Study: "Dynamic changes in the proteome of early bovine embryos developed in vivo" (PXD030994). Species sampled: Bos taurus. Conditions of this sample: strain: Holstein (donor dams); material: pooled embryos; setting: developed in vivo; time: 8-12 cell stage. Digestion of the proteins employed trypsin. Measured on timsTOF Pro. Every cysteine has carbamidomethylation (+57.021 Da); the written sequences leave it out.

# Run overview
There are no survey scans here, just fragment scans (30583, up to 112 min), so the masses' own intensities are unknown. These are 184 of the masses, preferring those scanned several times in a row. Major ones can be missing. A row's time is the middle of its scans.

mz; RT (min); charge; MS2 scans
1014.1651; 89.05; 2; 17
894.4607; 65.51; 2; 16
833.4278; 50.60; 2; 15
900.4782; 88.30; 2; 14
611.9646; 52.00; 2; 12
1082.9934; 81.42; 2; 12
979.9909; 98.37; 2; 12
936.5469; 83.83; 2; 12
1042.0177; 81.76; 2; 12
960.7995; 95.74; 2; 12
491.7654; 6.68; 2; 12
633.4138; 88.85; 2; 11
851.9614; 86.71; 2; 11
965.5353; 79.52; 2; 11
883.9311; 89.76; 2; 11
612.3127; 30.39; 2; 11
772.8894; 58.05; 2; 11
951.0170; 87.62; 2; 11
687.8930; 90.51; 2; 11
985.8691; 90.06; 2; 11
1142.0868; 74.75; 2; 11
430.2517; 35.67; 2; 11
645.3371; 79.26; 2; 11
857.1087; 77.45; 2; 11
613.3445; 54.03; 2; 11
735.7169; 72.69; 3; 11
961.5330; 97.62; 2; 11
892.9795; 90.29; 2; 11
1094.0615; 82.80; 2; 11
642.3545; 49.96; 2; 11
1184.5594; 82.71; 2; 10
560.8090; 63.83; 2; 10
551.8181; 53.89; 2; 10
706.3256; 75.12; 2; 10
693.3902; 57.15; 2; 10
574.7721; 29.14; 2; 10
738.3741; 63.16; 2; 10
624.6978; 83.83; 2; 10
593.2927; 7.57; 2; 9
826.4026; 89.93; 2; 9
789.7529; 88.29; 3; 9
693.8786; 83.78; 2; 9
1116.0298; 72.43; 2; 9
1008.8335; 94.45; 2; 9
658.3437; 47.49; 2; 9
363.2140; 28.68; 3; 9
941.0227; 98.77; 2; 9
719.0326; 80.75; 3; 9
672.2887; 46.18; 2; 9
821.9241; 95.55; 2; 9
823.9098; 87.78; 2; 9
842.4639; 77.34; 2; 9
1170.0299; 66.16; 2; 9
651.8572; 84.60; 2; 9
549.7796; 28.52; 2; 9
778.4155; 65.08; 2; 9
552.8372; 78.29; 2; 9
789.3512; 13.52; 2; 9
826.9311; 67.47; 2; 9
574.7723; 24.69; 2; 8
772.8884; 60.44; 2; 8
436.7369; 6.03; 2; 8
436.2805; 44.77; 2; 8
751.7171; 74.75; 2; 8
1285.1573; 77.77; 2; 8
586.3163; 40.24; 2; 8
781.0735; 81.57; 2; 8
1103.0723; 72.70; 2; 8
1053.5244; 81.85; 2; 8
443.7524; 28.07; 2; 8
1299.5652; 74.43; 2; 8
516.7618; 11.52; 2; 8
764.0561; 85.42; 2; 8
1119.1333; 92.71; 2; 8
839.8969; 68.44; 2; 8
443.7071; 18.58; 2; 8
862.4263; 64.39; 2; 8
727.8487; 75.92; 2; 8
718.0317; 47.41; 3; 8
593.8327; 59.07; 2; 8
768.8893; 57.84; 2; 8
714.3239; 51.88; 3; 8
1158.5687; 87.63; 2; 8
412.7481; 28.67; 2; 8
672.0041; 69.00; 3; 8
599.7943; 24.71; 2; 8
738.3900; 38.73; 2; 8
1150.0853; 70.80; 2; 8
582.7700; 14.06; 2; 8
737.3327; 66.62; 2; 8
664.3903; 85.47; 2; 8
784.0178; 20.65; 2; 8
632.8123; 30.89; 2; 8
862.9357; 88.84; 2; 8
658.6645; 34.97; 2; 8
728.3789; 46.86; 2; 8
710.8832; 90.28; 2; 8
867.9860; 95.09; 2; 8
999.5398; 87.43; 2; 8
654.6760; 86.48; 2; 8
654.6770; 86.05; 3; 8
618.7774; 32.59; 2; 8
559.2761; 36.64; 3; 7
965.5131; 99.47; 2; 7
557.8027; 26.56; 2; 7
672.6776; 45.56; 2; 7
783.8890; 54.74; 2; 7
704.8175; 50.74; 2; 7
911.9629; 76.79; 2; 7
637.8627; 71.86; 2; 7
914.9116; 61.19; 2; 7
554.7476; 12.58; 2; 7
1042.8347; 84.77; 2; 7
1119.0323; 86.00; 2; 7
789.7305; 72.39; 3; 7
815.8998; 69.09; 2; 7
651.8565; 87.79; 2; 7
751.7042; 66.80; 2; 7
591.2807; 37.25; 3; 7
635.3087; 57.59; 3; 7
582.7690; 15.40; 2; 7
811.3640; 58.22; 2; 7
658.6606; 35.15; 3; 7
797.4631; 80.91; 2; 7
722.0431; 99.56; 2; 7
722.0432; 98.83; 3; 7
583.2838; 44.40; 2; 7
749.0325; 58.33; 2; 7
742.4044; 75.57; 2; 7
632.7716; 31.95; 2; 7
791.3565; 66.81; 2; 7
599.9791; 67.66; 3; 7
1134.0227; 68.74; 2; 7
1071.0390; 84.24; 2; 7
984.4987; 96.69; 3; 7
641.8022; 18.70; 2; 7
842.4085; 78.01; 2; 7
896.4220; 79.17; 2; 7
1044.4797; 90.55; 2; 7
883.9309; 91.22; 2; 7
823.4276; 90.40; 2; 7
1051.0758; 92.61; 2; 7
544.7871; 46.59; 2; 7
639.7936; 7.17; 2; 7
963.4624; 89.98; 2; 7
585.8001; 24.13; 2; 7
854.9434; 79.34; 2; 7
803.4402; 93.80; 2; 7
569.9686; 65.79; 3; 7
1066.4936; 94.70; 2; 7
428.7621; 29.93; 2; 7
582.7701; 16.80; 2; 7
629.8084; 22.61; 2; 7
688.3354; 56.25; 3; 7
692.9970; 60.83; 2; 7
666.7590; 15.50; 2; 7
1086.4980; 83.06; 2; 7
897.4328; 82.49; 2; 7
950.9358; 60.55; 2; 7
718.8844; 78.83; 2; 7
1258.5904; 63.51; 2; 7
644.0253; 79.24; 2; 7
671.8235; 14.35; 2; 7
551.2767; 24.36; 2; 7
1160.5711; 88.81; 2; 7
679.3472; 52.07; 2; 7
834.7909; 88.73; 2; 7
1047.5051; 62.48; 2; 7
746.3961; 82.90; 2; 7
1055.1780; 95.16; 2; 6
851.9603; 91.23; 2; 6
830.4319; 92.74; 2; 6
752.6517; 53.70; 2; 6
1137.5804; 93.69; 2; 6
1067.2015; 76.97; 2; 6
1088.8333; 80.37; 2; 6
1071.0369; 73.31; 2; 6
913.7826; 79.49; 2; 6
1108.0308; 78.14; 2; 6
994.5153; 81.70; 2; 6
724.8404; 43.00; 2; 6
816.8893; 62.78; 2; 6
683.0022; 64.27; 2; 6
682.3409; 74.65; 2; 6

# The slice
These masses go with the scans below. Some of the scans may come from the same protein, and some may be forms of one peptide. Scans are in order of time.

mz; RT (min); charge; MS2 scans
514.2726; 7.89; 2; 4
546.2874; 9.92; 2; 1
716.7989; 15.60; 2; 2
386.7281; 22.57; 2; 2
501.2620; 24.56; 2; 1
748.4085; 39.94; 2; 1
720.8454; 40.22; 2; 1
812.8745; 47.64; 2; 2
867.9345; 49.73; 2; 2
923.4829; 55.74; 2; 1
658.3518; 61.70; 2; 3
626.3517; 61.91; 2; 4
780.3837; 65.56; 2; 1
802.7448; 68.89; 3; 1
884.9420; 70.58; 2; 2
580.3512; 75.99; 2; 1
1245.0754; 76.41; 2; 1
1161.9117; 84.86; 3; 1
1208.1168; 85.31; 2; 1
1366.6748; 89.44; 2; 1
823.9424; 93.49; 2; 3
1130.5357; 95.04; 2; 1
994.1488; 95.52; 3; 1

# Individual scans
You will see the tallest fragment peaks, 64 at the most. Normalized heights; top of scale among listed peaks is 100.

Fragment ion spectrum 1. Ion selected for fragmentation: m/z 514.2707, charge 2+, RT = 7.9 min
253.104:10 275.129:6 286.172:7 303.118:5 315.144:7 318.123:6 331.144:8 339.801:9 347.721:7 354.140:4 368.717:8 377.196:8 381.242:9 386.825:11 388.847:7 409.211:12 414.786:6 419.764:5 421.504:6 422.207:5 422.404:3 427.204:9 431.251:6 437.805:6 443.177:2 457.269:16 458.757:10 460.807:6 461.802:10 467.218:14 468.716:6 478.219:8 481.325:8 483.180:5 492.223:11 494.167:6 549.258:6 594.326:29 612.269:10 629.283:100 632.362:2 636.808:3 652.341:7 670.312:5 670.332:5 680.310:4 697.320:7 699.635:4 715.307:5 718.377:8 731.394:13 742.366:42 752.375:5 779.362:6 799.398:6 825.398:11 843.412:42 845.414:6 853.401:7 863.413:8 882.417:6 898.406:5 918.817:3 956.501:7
Proposed sequence: ALTIHDTEK
Est. probability: 0.99
Close rivals: n/a
Peak assignments: 286.17 -> b3, 315.14 -> y5 2+, 354.14 -> HDT internal, 377.20 -> y3, 381.24 -> b4-H2O, 422.21 -> y7 2+, 467.22 -> TIHD internal, 483.18 -> HDTE internal, 492.22 -> y4, 629.28 -> y5, 742.37 -> y6, 825.40 -> y7-H2O, 843.41 -> y7, 863.41 -> b8-H2O, 956.50 -> y8

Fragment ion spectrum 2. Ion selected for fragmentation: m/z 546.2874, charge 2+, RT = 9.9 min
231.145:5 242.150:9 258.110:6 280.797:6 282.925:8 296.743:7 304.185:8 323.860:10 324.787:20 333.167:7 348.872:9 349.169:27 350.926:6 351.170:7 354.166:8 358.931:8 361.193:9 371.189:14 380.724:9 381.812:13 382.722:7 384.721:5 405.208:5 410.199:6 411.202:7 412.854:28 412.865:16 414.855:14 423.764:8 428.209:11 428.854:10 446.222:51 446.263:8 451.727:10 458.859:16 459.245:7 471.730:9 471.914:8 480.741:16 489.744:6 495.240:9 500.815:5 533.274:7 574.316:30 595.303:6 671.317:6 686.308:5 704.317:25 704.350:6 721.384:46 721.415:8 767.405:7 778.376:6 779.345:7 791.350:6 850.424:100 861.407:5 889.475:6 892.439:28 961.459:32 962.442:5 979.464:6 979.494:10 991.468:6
Proposed sequence: IQEFKPSDK
Est. probability: 0.99
Close rivals: n/a
Peak assignments: 242.15 -> b2, 349.17 -> y3, 354.17 -> b3-NH3, 361.19 -> y6 2+, 371.19 -> b3, 405.21 -> EFK internal, 428.21 -> y4-H2O, 446.22 -> y4, 480.74 -> y8-H2O 2+, 489.74 -> y8 2+, 574.32 -> y5, 704.35 -> y6-NH3, 721.38 -> y6, 850.42 -> y7, 961.46 -> y8-NH3

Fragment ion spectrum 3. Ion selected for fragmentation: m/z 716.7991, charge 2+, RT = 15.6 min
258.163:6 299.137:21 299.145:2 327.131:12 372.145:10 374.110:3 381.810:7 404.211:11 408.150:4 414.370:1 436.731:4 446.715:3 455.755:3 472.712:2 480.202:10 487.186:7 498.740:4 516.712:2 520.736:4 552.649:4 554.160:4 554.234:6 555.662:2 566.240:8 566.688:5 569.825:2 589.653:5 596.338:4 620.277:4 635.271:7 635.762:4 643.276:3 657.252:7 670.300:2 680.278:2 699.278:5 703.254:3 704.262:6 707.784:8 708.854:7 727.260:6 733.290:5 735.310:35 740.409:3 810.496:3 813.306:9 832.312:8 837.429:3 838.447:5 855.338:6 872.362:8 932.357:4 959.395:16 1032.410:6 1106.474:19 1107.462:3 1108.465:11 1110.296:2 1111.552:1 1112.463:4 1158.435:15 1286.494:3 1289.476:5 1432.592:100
Proposed sequence: YYFSHDTDEQK
Est. probability: 0.99
Close rivals: n/a
Peak assignments: 299.14 -> a2, 327.13 -> b2, 404.21 -> y3, 480.20 -> y8 2+, 487.19 -> FSHD internal, 620.28 -> y5, 635.27 -> y10 2+, 680.28 -> b5-H2O, 707.78 -> precursor-H2O 2+, 735.31 -> y6, 813.31 -> b6, 855.34 -> y7-NH3, 872.36 -> y7, 959.40 -> y8, 1106.47 -> y9, 1158.44 -> b9, 1286.49 -> b10, 1432.59 -> precursor

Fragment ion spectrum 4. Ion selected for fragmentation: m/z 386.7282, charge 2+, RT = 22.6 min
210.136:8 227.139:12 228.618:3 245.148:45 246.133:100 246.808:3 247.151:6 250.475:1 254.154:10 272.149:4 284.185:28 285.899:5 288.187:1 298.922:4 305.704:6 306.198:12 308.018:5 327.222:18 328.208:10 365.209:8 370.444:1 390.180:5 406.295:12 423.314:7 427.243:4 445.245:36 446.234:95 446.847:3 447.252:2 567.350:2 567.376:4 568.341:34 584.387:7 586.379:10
Proposed sequence: TSQVPLK
Est. probability: 0.45
Close rivals: n/a
Peak assignments: 567.35 -> y5-NH3, 584.39 -> y5

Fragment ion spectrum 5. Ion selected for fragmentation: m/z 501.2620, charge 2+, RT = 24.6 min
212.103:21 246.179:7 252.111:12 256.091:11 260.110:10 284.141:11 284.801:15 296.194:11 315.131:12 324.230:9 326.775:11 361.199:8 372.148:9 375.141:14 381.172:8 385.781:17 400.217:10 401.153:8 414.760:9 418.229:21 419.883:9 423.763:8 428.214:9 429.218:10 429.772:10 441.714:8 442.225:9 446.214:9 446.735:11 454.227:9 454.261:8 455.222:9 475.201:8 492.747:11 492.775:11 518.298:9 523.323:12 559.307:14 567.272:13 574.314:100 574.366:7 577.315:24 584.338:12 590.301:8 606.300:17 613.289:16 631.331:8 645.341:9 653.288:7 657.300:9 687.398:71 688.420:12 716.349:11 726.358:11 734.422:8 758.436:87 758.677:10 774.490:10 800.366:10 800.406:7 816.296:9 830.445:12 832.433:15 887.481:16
Proposed sequence: NEALGVGDVK
Est. probability: 0.99
Close rivals: n/a
Peak assignments: 246.18 -> y2, 315.13 -> b3, 400.22 -> y4-H2O, 418.23 -> y4, 428.21 -> b4, 492.75 -> precursor-NH3 2+, 567.27 -> b6-NH3, 574.31 -> y6, 687.40 -> y7, 758.44 -> y8, 887.48 -> y9

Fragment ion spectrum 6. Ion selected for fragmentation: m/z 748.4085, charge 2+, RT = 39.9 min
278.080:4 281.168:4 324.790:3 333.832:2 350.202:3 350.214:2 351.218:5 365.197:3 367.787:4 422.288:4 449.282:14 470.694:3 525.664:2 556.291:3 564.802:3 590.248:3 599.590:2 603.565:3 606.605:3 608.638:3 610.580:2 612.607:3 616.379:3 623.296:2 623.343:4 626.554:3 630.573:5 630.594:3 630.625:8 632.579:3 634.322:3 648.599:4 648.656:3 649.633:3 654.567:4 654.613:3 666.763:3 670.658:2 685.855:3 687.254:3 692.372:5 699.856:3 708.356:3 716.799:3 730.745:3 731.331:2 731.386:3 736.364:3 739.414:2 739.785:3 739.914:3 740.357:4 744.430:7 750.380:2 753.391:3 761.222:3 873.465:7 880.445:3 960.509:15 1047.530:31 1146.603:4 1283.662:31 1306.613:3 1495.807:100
Proposed sequence: LVHVSSEGASLQLR
Est. probability: 0.99
Close rivals: n/a
Peak assignments: 350.21 -> b3, 449.28 -> b4, 564.80 -> y11-H2O 2+, 616.38 -> y5, 623.34 -> b6, 739.41 -> precursor-H2O 2+, 739.91 -> precursor-H2O 2+ isotope, 744.43 -> y7, 873.47 -> y8, 880.45 -> b9, 960.51 -> y9, 1047.53 -> y10, 1146.60 -> y11, 1283.66 -> y12, 1495.81 -> precursor

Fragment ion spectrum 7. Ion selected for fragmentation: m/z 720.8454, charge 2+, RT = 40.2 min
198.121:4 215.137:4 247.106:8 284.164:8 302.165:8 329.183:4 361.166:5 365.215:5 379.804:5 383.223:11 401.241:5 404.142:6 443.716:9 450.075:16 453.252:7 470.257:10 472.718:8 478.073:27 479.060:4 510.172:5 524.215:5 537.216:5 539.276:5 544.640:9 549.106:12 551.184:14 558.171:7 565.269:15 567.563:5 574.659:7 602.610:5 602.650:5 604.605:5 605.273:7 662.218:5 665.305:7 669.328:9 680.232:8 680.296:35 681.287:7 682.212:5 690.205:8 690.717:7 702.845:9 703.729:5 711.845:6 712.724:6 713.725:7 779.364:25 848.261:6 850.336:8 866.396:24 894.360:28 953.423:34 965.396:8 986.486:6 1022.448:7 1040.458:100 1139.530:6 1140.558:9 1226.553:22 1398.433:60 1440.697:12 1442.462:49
Proposed sequence: LTSVSSSVDFDQR
Est. probability: 0.99
Close rivals: n/a
Peak assignments: 215.14 -> b2, 383.22 -> b4-H2O, 401.24 -> b4, 470.26 -> b5-H2O, 565.27 -> y4, 605.27 -> y11-NH3 2+, 680.30 -> y5, 711.85 -> precursor-H2O 2+, 779.36 -> y6, 866.40 -> y7, 953.42 -> y8, 1022.45 -> y9-H2O, 1040.46 -> y9, 1139.53 -> y10, 1226.55 -> y11, 1440.70 -> precursor

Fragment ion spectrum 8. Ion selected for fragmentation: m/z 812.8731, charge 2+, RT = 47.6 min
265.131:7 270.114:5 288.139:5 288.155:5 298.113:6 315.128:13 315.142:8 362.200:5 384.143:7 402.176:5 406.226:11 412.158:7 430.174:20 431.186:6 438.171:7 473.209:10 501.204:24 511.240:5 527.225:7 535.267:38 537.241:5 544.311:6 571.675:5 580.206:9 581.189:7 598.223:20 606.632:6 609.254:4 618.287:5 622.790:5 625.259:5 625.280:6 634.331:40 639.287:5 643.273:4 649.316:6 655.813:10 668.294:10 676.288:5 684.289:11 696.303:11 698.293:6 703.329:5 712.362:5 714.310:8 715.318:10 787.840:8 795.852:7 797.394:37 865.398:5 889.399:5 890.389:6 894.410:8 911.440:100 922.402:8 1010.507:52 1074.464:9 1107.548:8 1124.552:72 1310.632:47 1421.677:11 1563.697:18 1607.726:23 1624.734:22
Proposed sequence: ADQWNVNYVETSAK
Est. probability: 0.99
Close rivals: n/a
Peak assignments: 288.16 -> y3-NH3, 315.13 -> b3, 315.14 -> QW internal, 406.23 -> y4, 473.21 -> a4, 501.20 -> b4, 535.27 -> y5, 598.22 -> b5-NH3, 634.33 -> y6, 655.81 -> y11 2+, 696.30 -> b6-H2O, 714.31 -> b6, 797.39 -> y7, 894.41 -> y8-NH3, 911.44 -> y8, 1010.51 -> y9, 1124.55 -> y10, 1310.63 -> y11, 1421.68 -> y12-NH3

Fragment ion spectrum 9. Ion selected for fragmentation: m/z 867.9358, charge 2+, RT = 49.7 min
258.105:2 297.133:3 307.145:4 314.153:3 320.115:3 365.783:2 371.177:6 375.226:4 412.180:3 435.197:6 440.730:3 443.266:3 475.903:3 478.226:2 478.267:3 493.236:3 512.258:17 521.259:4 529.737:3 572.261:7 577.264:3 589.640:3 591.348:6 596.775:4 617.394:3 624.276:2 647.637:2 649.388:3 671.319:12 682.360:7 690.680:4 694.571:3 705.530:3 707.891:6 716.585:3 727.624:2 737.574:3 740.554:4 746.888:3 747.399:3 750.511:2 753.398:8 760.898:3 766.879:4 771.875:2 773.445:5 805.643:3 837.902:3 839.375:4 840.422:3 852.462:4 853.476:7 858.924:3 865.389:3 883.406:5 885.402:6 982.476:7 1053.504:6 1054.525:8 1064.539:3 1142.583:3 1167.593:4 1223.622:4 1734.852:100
Proposed sequence: GFGHIGIAVPDVHGACK
Est. probability: 0.99
Close rivals: n/a
Peak assignments: 307.15 -> y2, 435.20 -> y4, 512.26 -> b5, 572.26 -> y5, 577.26 -> PDVHGA internal, 671.32 -> y6, 682.36 -> b7, 753.40 -> b8, 852.46 -> b9, 858.92 -> precursor-H2O 2+, 865.39 -> y8-H2O, 883.41 -> y8, 982.48 -> y9, 1053.50 -> y10, 1064.54 -> b11, 1223.62 -> y12, 1734.85 -> precursor

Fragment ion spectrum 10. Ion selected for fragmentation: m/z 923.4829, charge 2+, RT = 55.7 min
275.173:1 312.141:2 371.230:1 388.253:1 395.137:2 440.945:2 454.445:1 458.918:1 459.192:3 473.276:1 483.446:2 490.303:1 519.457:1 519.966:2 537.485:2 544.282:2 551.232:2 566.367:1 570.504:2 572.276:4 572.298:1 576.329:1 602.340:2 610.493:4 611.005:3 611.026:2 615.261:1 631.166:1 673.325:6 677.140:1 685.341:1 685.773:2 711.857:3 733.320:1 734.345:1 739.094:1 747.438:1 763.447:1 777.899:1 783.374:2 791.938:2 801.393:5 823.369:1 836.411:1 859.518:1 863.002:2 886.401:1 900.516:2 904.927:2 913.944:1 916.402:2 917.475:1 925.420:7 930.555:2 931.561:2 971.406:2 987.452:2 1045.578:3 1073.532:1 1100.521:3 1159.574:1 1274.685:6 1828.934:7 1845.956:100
Proposed sequence: TYGHLTQDALGLSTLQK
Est. probability: 0.99
Close rivals: n/a
Peak assignments: 275.17 -> y2, 371.23 -> y3-NH3, 388.25 -> y3, 459.19 -> b4, 544.28 -> a5, 572.28 -> b5, 576.33 -> y5, 673.33 -> b6, 777.90 -> b15-NH3 2+, 783.37 -> b7-H2O, 801.39 -> b7, 859.52 -> y8, 916.40 -> b8, 930.56 -> y9, 931.56 -> y9 isotope, 987.45 -> b9, 1045.58 -> y10, 1100.52 -> b10, 1274.69 -> y12, 1845.96 -> precursor

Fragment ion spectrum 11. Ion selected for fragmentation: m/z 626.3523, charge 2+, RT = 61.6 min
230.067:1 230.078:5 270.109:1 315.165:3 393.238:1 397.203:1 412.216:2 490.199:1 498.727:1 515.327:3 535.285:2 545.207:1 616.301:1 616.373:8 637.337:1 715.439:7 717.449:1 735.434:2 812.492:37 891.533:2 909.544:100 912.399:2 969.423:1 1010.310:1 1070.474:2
Proposed sequence: DGGLPPVTLQVR
Est. probability: 0.99
Close rivals: n/a
Peak assignments: 230.08 -> b3, 515.33 -> y4, 616.37 -> y5, 715.44 -> y6, 812.49 -> y7, 891.53 -> y8-H2O, 909.54 -> y8

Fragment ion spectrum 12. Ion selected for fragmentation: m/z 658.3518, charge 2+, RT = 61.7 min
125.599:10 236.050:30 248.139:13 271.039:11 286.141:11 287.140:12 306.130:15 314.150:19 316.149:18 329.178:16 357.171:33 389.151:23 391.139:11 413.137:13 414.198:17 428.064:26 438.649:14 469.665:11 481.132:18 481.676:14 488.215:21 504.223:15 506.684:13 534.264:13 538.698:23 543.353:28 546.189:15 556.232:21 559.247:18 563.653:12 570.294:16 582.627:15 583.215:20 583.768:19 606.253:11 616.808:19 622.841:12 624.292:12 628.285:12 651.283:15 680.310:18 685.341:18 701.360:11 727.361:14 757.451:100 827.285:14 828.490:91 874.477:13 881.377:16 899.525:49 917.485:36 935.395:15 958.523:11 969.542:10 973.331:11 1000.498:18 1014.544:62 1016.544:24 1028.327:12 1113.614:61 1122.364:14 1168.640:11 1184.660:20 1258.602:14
Proposed sequence: MAVDAAVDGVVIR
Est. probability: 0.99
Close rivals: n/a
Peak assignments: 488.22 -> b5, 543.35 -> y5, 559.25 -> b6, 757.45 -> y7, 828.49 -> y8, 899.53 -> y9, 1014.54 -> y10, 1113.61 -> y11, 1184.66 -> y12

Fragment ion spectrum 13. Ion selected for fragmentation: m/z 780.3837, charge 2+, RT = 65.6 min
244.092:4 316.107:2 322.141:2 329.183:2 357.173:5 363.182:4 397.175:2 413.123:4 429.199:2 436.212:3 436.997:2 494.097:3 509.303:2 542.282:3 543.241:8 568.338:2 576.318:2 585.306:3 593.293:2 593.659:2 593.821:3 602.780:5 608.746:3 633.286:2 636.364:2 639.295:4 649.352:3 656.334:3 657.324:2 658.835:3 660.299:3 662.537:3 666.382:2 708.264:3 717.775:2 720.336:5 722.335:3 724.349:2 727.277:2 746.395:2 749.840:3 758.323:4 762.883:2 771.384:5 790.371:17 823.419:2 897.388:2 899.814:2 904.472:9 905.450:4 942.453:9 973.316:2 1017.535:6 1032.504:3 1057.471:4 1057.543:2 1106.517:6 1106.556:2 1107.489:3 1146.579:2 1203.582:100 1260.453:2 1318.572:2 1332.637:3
Proposed sequence: INEGELIAEVETDK
Est. probability: 0.99
Close rivals: n/a
Peak assignments: 329.18 -> a3, 357.17 -> b3, 363.18 -> y3, 397.18 -> b4-NH3, 543.24 -> b5, 593.29 -> y11-H2O 2+, 639.30 -> b6-NH3, 656.33 -> b6, 720.34 -> y6, 771.38 -> precursor-H2O 2+, 823.42 -> b8-NH3, 904.47 -> y8, 1017.54 -> y9, 1146.58 -> y10, 1203.58 -> y11, 1332.64 -> y12

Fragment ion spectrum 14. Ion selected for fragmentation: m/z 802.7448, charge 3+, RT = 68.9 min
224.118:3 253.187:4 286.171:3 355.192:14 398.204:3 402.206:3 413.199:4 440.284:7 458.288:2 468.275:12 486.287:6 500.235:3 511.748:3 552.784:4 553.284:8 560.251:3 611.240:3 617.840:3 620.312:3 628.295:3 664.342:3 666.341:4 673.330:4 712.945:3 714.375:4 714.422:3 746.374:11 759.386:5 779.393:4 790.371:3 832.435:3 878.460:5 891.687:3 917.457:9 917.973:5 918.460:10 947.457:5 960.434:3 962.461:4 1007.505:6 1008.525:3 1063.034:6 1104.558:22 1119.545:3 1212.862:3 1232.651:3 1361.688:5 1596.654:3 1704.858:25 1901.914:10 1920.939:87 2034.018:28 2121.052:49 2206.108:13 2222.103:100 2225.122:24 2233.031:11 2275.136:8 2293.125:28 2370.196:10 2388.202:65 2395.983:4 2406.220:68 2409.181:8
Proposed sequence: LATSISETLEEKPEVNYDIVR
Est. probability: 0.99
Close rivals: n/a
Peak assignments: 286.17 -> b3, 355.19 -> b4-H2O, 468.28 -> b5-H2O, 486.29 -> b5, 552.78 -> y9 2+, 779.39 -> y6, 878.46 -> y7, 917.46 -> y15 2+, 1007.51 -> y8, 1104.56 -> y9, 1232.65 -> y10, 1361.69 -> y11, 1704.86 -> y14, 1920.94 -> y16, 2034.02 -> y17, 2121.05 -> y18, 2222.10 -> y19, 2275.14 -> y20-H2O, 2293.13 -> y20, 2406.22 -> precursor

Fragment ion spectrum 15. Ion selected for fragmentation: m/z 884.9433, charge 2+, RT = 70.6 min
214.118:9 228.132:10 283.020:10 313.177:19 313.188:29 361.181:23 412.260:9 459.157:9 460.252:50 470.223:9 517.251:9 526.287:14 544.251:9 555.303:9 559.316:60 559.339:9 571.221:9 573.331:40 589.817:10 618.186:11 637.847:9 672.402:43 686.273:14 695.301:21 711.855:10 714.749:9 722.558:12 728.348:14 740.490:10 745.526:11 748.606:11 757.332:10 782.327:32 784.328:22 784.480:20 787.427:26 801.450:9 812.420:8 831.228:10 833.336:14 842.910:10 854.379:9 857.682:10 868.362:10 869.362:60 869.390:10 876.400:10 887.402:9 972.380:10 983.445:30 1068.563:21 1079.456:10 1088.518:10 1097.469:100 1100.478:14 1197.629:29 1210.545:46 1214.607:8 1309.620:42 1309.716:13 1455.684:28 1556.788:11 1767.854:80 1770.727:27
Proposed sequence: NVVFVIDISSSM(+15.99)EGQK
Est. probability: 0.90
Close rivals: n/a
Peak assignments: 214.12 -> b2, 313.19 -> b3, 460.25 -> b4, 559.32 -> b5, 672.40 -> b6, 695.30 -> y6, 782.33 -> y7, 787.43 -> b7, 869.36 -> y8, 1079.46 -> y10-H2O, 1097.47 -> y10, 1210.55 -> y11, 1309.62 -> y12

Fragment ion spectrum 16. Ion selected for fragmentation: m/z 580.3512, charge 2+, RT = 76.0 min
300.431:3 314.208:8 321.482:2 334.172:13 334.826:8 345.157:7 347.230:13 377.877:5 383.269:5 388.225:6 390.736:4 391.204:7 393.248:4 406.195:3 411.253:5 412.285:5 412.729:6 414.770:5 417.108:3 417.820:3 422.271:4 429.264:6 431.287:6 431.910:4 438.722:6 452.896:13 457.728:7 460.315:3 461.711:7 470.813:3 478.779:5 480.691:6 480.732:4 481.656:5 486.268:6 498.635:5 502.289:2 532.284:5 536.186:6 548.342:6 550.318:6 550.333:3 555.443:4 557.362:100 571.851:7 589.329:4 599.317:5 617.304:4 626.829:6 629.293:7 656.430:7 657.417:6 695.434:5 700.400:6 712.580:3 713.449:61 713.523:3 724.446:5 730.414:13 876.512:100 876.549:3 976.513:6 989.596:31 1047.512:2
Proposed sequence: GLLYGVPISLK
Est. probability: 0.99
Close rivals: n/a
Peak assignments: 334.17 -> LYG internal, 347.23 -> y3, 460.32 -> y4, 486.27 -> b5-H2O, 557.36 -> y5, 656.43 -> y6, 695.43 -> y7-H2O, 700.40 -> b7, 713.45 -> y7, 876.51 -> y8, 989.60 -> y9

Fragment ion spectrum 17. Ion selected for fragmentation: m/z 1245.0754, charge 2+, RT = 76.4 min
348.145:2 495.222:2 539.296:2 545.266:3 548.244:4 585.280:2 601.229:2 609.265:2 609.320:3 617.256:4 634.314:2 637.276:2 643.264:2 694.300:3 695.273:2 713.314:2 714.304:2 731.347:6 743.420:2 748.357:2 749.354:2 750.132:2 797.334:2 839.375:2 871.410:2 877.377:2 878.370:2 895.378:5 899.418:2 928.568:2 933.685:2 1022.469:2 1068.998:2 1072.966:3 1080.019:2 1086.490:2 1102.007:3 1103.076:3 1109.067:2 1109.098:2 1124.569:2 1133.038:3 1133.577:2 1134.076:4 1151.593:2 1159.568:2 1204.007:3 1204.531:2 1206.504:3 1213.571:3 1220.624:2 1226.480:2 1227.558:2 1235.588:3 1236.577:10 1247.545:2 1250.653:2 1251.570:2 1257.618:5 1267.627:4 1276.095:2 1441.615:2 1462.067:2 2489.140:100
Proposed sequence: ANTNFSIM(+15.99)PTESVEIDDALYSR
Est. probability: 0.90
Close rivals: n/a
Peak assignments: 548.24 -> b5, 617.26 -> b6-H2O, 634.31 -> y11 2+, 731.35 -> b7-NH3, 748.36 -> b7, 749.35 -> y13 2+, 839.38 -> y7, 871.41 -> y15 2+, 877.38 -> b8-H2O, 878.37 -> b8-NH3, 1102.01 -> y19 2+, 1204.53 -> b11-H2O, 1236.58 -> precursor-NH3 2+, 1267.63 -> y11, 2489.14 -> precursor

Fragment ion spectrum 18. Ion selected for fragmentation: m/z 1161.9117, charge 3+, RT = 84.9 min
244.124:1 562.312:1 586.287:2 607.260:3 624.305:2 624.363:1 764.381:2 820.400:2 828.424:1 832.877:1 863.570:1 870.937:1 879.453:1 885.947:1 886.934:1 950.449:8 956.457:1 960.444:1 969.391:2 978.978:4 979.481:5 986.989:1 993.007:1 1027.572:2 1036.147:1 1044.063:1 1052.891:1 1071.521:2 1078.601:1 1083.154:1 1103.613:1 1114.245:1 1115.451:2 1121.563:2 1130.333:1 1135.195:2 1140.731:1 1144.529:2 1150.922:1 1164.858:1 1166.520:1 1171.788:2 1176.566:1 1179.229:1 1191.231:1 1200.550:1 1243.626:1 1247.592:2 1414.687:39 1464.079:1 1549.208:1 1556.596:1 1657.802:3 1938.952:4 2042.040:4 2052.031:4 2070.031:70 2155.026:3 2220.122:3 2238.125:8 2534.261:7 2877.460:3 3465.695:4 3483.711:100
Proposed sequence: SYVHVENVSGAVSQLSLGEIPAPAQPFVSSEER
Est. probability: 0.90
Close rivals: n/a
Peak assignments: 586.29 -> b5, 607.26 -> y5, 764.38 -> y14 2+, 820.40 -> b16-H2O 2+, 885.95 -> b17 2+, 950.45 -> y8, 978.98 -> b19 2+, 979.48 -> b19 2+ isotope, 1121.56 -> y21 2+, 1414.69 -> y13, 1657.80 -> b16, 1938.95 -> b19-H2O, 2042.04 -> a20, 2052.03 -> b20-H2O, 2070.03 -> b20, 2220.12 -> b22-H2O, 2238.13 -> b22, 2534.26 -> b25, 2877.46 -> b28, 3483.71 -> precursor

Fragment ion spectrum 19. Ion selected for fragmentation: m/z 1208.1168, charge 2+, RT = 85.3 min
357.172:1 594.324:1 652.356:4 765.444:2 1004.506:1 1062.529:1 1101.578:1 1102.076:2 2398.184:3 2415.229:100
Proposed sequence: DVPVGAIICITVDKPEDVEAFK
Est. probability: 0.60
Close rivals: n/a
Peak assignments: 652.36 -> b7, 765.44 -> b8, 1062.53 -> y9

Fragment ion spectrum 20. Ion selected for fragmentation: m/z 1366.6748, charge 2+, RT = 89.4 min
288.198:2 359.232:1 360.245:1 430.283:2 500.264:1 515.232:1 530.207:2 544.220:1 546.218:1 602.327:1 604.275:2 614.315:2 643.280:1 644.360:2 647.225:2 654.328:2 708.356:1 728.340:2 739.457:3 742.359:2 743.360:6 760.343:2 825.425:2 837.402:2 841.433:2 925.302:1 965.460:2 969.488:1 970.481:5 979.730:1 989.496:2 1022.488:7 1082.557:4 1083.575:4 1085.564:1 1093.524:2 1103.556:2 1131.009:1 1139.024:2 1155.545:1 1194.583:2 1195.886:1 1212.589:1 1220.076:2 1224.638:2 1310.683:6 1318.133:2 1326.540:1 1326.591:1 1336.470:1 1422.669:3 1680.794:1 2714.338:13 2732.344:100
Proposed sequence: VVLDGEEVQIDILDTAGQEDYAAIR
Est. probability: 0.99
Close rivals: n/a
Peak assignments: 288.20 -> y2, 430.28 -> y4, 708.36 -> y6, 742.36 -> b7, 837.40 -> y7, 841.43 -> b8, 965.46 -> y8, 969.49 -> b9, 1022.49 -> y9, 1082.56 -> b10, 1093.52 -> y10, 1194.58 -> y11, 1310.68 -> b12, 1422.67 -> y13, 2732.34 -> precursor

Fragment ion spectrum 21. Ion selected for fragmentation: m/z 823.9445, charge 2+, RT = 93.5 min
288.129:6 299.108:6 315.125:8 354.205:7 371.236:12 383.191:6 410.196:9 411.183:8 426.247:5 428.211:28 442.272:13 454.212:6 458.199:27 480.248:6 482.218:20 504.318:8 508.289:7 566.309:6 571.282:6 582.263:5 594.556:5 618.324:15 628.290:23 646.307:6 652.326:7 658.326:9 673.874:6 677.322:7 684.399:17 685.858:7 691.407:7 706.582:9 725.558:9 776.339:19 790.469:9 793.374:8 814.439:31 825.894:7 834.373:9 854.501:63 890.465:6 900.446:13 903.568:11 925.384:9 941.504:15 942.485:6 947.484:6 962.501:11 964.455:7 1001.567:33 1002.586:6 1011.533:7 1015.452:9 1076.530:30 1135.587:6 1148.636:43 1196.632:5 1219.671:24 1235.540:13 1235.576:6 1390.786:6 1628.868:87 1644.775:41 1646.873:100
Proposed sequence: QEGLAFFGIELAPVR
Est. probability: 0.99
Close rivals: n/a
Peak assignments: 315.13 -> b3, 354.21 -> y3-NH3, 371.24 -> y3, 410.20 -> b4-H2O, 411.18 -> b4-NH3, 428.21 -> b4, 442.27 -> y4, 482.22 -> b5-NH3, 566.31 -> y10-NH3 2+, 646.31 -> b6, 684.40 -> y6, 793.37 -> b7, 854.50 -> y8, 1001.57 -> y9, 1148.64 -> y10, 1219.67 -> y11, 1646.87 -> precursor

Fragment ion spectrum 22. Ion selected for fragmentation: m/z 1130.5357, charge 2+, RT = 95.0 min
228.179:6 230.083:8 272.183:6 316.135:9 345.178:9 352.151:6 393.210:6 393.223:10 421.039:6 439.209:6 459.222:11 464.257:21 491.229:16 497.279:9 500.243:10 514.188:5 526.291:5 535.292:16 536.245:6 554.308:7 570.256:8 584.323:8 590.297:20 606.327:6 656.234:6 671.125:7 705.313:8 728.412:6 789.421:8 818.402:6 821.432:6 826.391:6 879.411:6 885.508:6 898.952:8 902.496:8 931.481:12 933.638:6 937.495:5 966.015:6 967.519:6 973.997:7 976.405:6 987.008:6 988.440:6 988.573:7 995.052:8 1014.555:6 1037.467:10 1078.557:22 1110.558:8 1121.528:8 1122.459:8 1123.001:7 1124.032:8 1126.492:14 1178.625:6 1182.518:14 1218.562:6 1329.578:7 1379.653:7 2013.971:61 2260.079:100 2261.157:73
Proposed sequence: VM(+15.99)PFVDILFGNEM(+15.99)EAAAFAR
Est. probability: 0.99
Close rivals: n/a
Peak assignments: 393.22 -> y3, 459.22 -> PFVD internal, 464.26 -> y4, 491.23 -> b4, 535.29 -> y5, 590.30 -> b5, 606.33 -> y6, 705.31 -> b6, 818.40 -> b7, 931.48 -> b8, 1014.56 -> b9-CH4SO, 1078.56 -> b9, 1121.53 -> precursor-H2O 2+, 1182.52 -> y11, 1329.58 -> y12, 2013.97 -> y18

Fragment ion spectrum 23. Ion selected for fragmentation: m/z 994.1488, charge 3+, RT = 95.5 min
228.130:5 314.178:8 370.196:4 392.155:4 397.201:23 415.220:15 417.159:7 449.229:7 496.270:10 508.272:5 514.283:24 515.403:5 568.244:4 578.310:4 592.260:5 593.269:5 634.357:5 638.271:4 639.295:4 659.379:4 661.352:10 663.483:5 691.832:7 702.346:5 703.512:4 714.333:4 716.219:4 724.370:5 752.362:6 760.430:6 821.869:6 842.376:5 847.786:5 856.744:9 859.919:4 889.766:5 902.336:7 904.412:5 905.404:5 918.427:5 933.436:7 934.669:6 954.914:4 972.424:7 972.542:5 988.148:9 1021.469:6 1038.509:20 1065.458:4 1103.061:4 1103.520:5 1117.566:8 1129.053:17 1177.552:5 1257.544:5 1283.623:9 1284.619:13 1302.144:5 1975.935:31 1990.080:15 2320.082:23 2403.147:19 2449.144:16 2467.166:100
Proposed sequence: ALETVFDEVIM(+15.99)VDVLDSGDSAHLTLM(+15.99)K
Est. probability: 0.90
Close rivals: n/a
Peak assignments: 397.20 -> b4-H2O, 415.22 -> b4, 496.27 -> b5-H2O, 508.27 -> y4, 514.28 -> b5, 661.35 -> b6, 702.35 -> y13 2+, 889.77 -> y24 3+, 905.40 -> b8, 988.15 -> precursor-H2O 3+, 1038.51 -> y19 2+, 1103.06 -> y20 2+, 1117.57 -> b10, 1283.62 -> y23 2+, 2320.08 -> y21, 2403.15 -> y22-CH4SO, 2449.14 -> y22-H2O, 2467.17 -> y22

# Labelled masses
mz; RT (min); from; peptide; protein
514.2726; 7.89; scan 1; ALTIHDTEK; UBA6
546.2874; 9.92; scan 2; IQEFKPSDK; UBA6
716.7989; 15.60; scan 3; YYFSHDTDEQK; UBA6
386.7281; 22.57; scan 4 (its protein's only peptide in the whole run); TSQVPLK (only a guess); KCTD5, if the peptide is right (rests on one peptide)
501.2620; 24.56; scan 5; NEALGVGDVK; TES
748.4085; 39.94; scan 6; LVHVSSEGASLQLR; GAA
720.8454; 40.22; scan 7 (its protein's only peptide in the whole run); LTSVSSSVDFDQR; TMEM63B (rests on one peptide)
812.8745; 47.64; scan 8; ADQWNVNYVETSAK; a variant or close relative of RALB
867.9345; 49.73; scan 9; GFGHIGIAVPDVHGACK; GLO1
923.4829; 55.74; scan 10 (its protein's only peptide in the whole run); TYGHLTQDALGLSTLQK; CIMIP2B (rests on one peptide)
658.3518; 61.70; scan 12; MAVDAAVDGVVIR; ITIH1
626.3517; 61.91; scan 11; DGGLPPVTLQVR; Ladinin-1 (A0AAA9RYM6)
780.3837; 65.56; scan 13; INEGELIAEVETDK; DLAT
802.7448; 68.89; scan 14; LATSISETLEEKPEVNYDIVR; UBA6
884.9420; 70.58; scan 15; NVVFVIDISSSM(+15.99)EGQK; ITIH1
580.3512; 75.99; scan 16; GLLYGVPISLK; Fatty-acid amide hydrolase 1 (A0AAA9TE34)
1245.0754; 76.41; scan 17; ANTNFSIM(+15.99)PTESVEIDDALYSR; UBA6
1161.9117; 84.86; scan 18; SYVHVENVSGAVSQLSLGEIPAPAQPFVSSEER; GYG1
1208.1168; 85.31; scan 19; DVPVGAIICITVDKPEDVEAFK (uncertain); DLAT, if the peptide is right
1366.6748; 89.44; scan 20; VVLDGEEVQIDILDTAGQEDYAAIR; RALB
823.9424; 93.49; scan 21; QEGLAFFGIELAPVR; PBXIP1
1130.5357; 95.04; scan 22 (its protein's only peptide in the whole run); VM(+15.99)PFVDILFGNEM(+15.99)EAAAFAR; ADK (rests on one peptide)
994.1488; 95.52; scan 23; ALETVFDEVIM(+15.99)VDVLDSGDSAHLTLM(+15.99)K; GYG1

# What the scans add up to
- Scans 1, 2, 3, 14 and 17: 5 peptides of Ubiquitin-like modifier-activating enzyme 6 (UBA6, F1ME38). These scans cover residues 16-37, 78-86, 348-368, 783-791 and 1036-1046 of its 1048 residues.
- Scans 8 and 20: 2 peptides of small monomeric GTPase (RALB, F6PWS3) or of its close relatives.
- Scans 12 and 15: 2 peptides of Inter-alpha-trypsin inhibitor heavy chain H1 (ITIH1, Q0VCM5). These scans cover residues 37-49 and 287-302 of its 906 residues.
- Scans 18 and 23: 2 peptides of glycogenin glucosyltransferase (GYG1, A0A3Q1M6X0). These scans cover residues 110-136 and 332-364 of its 393 residues.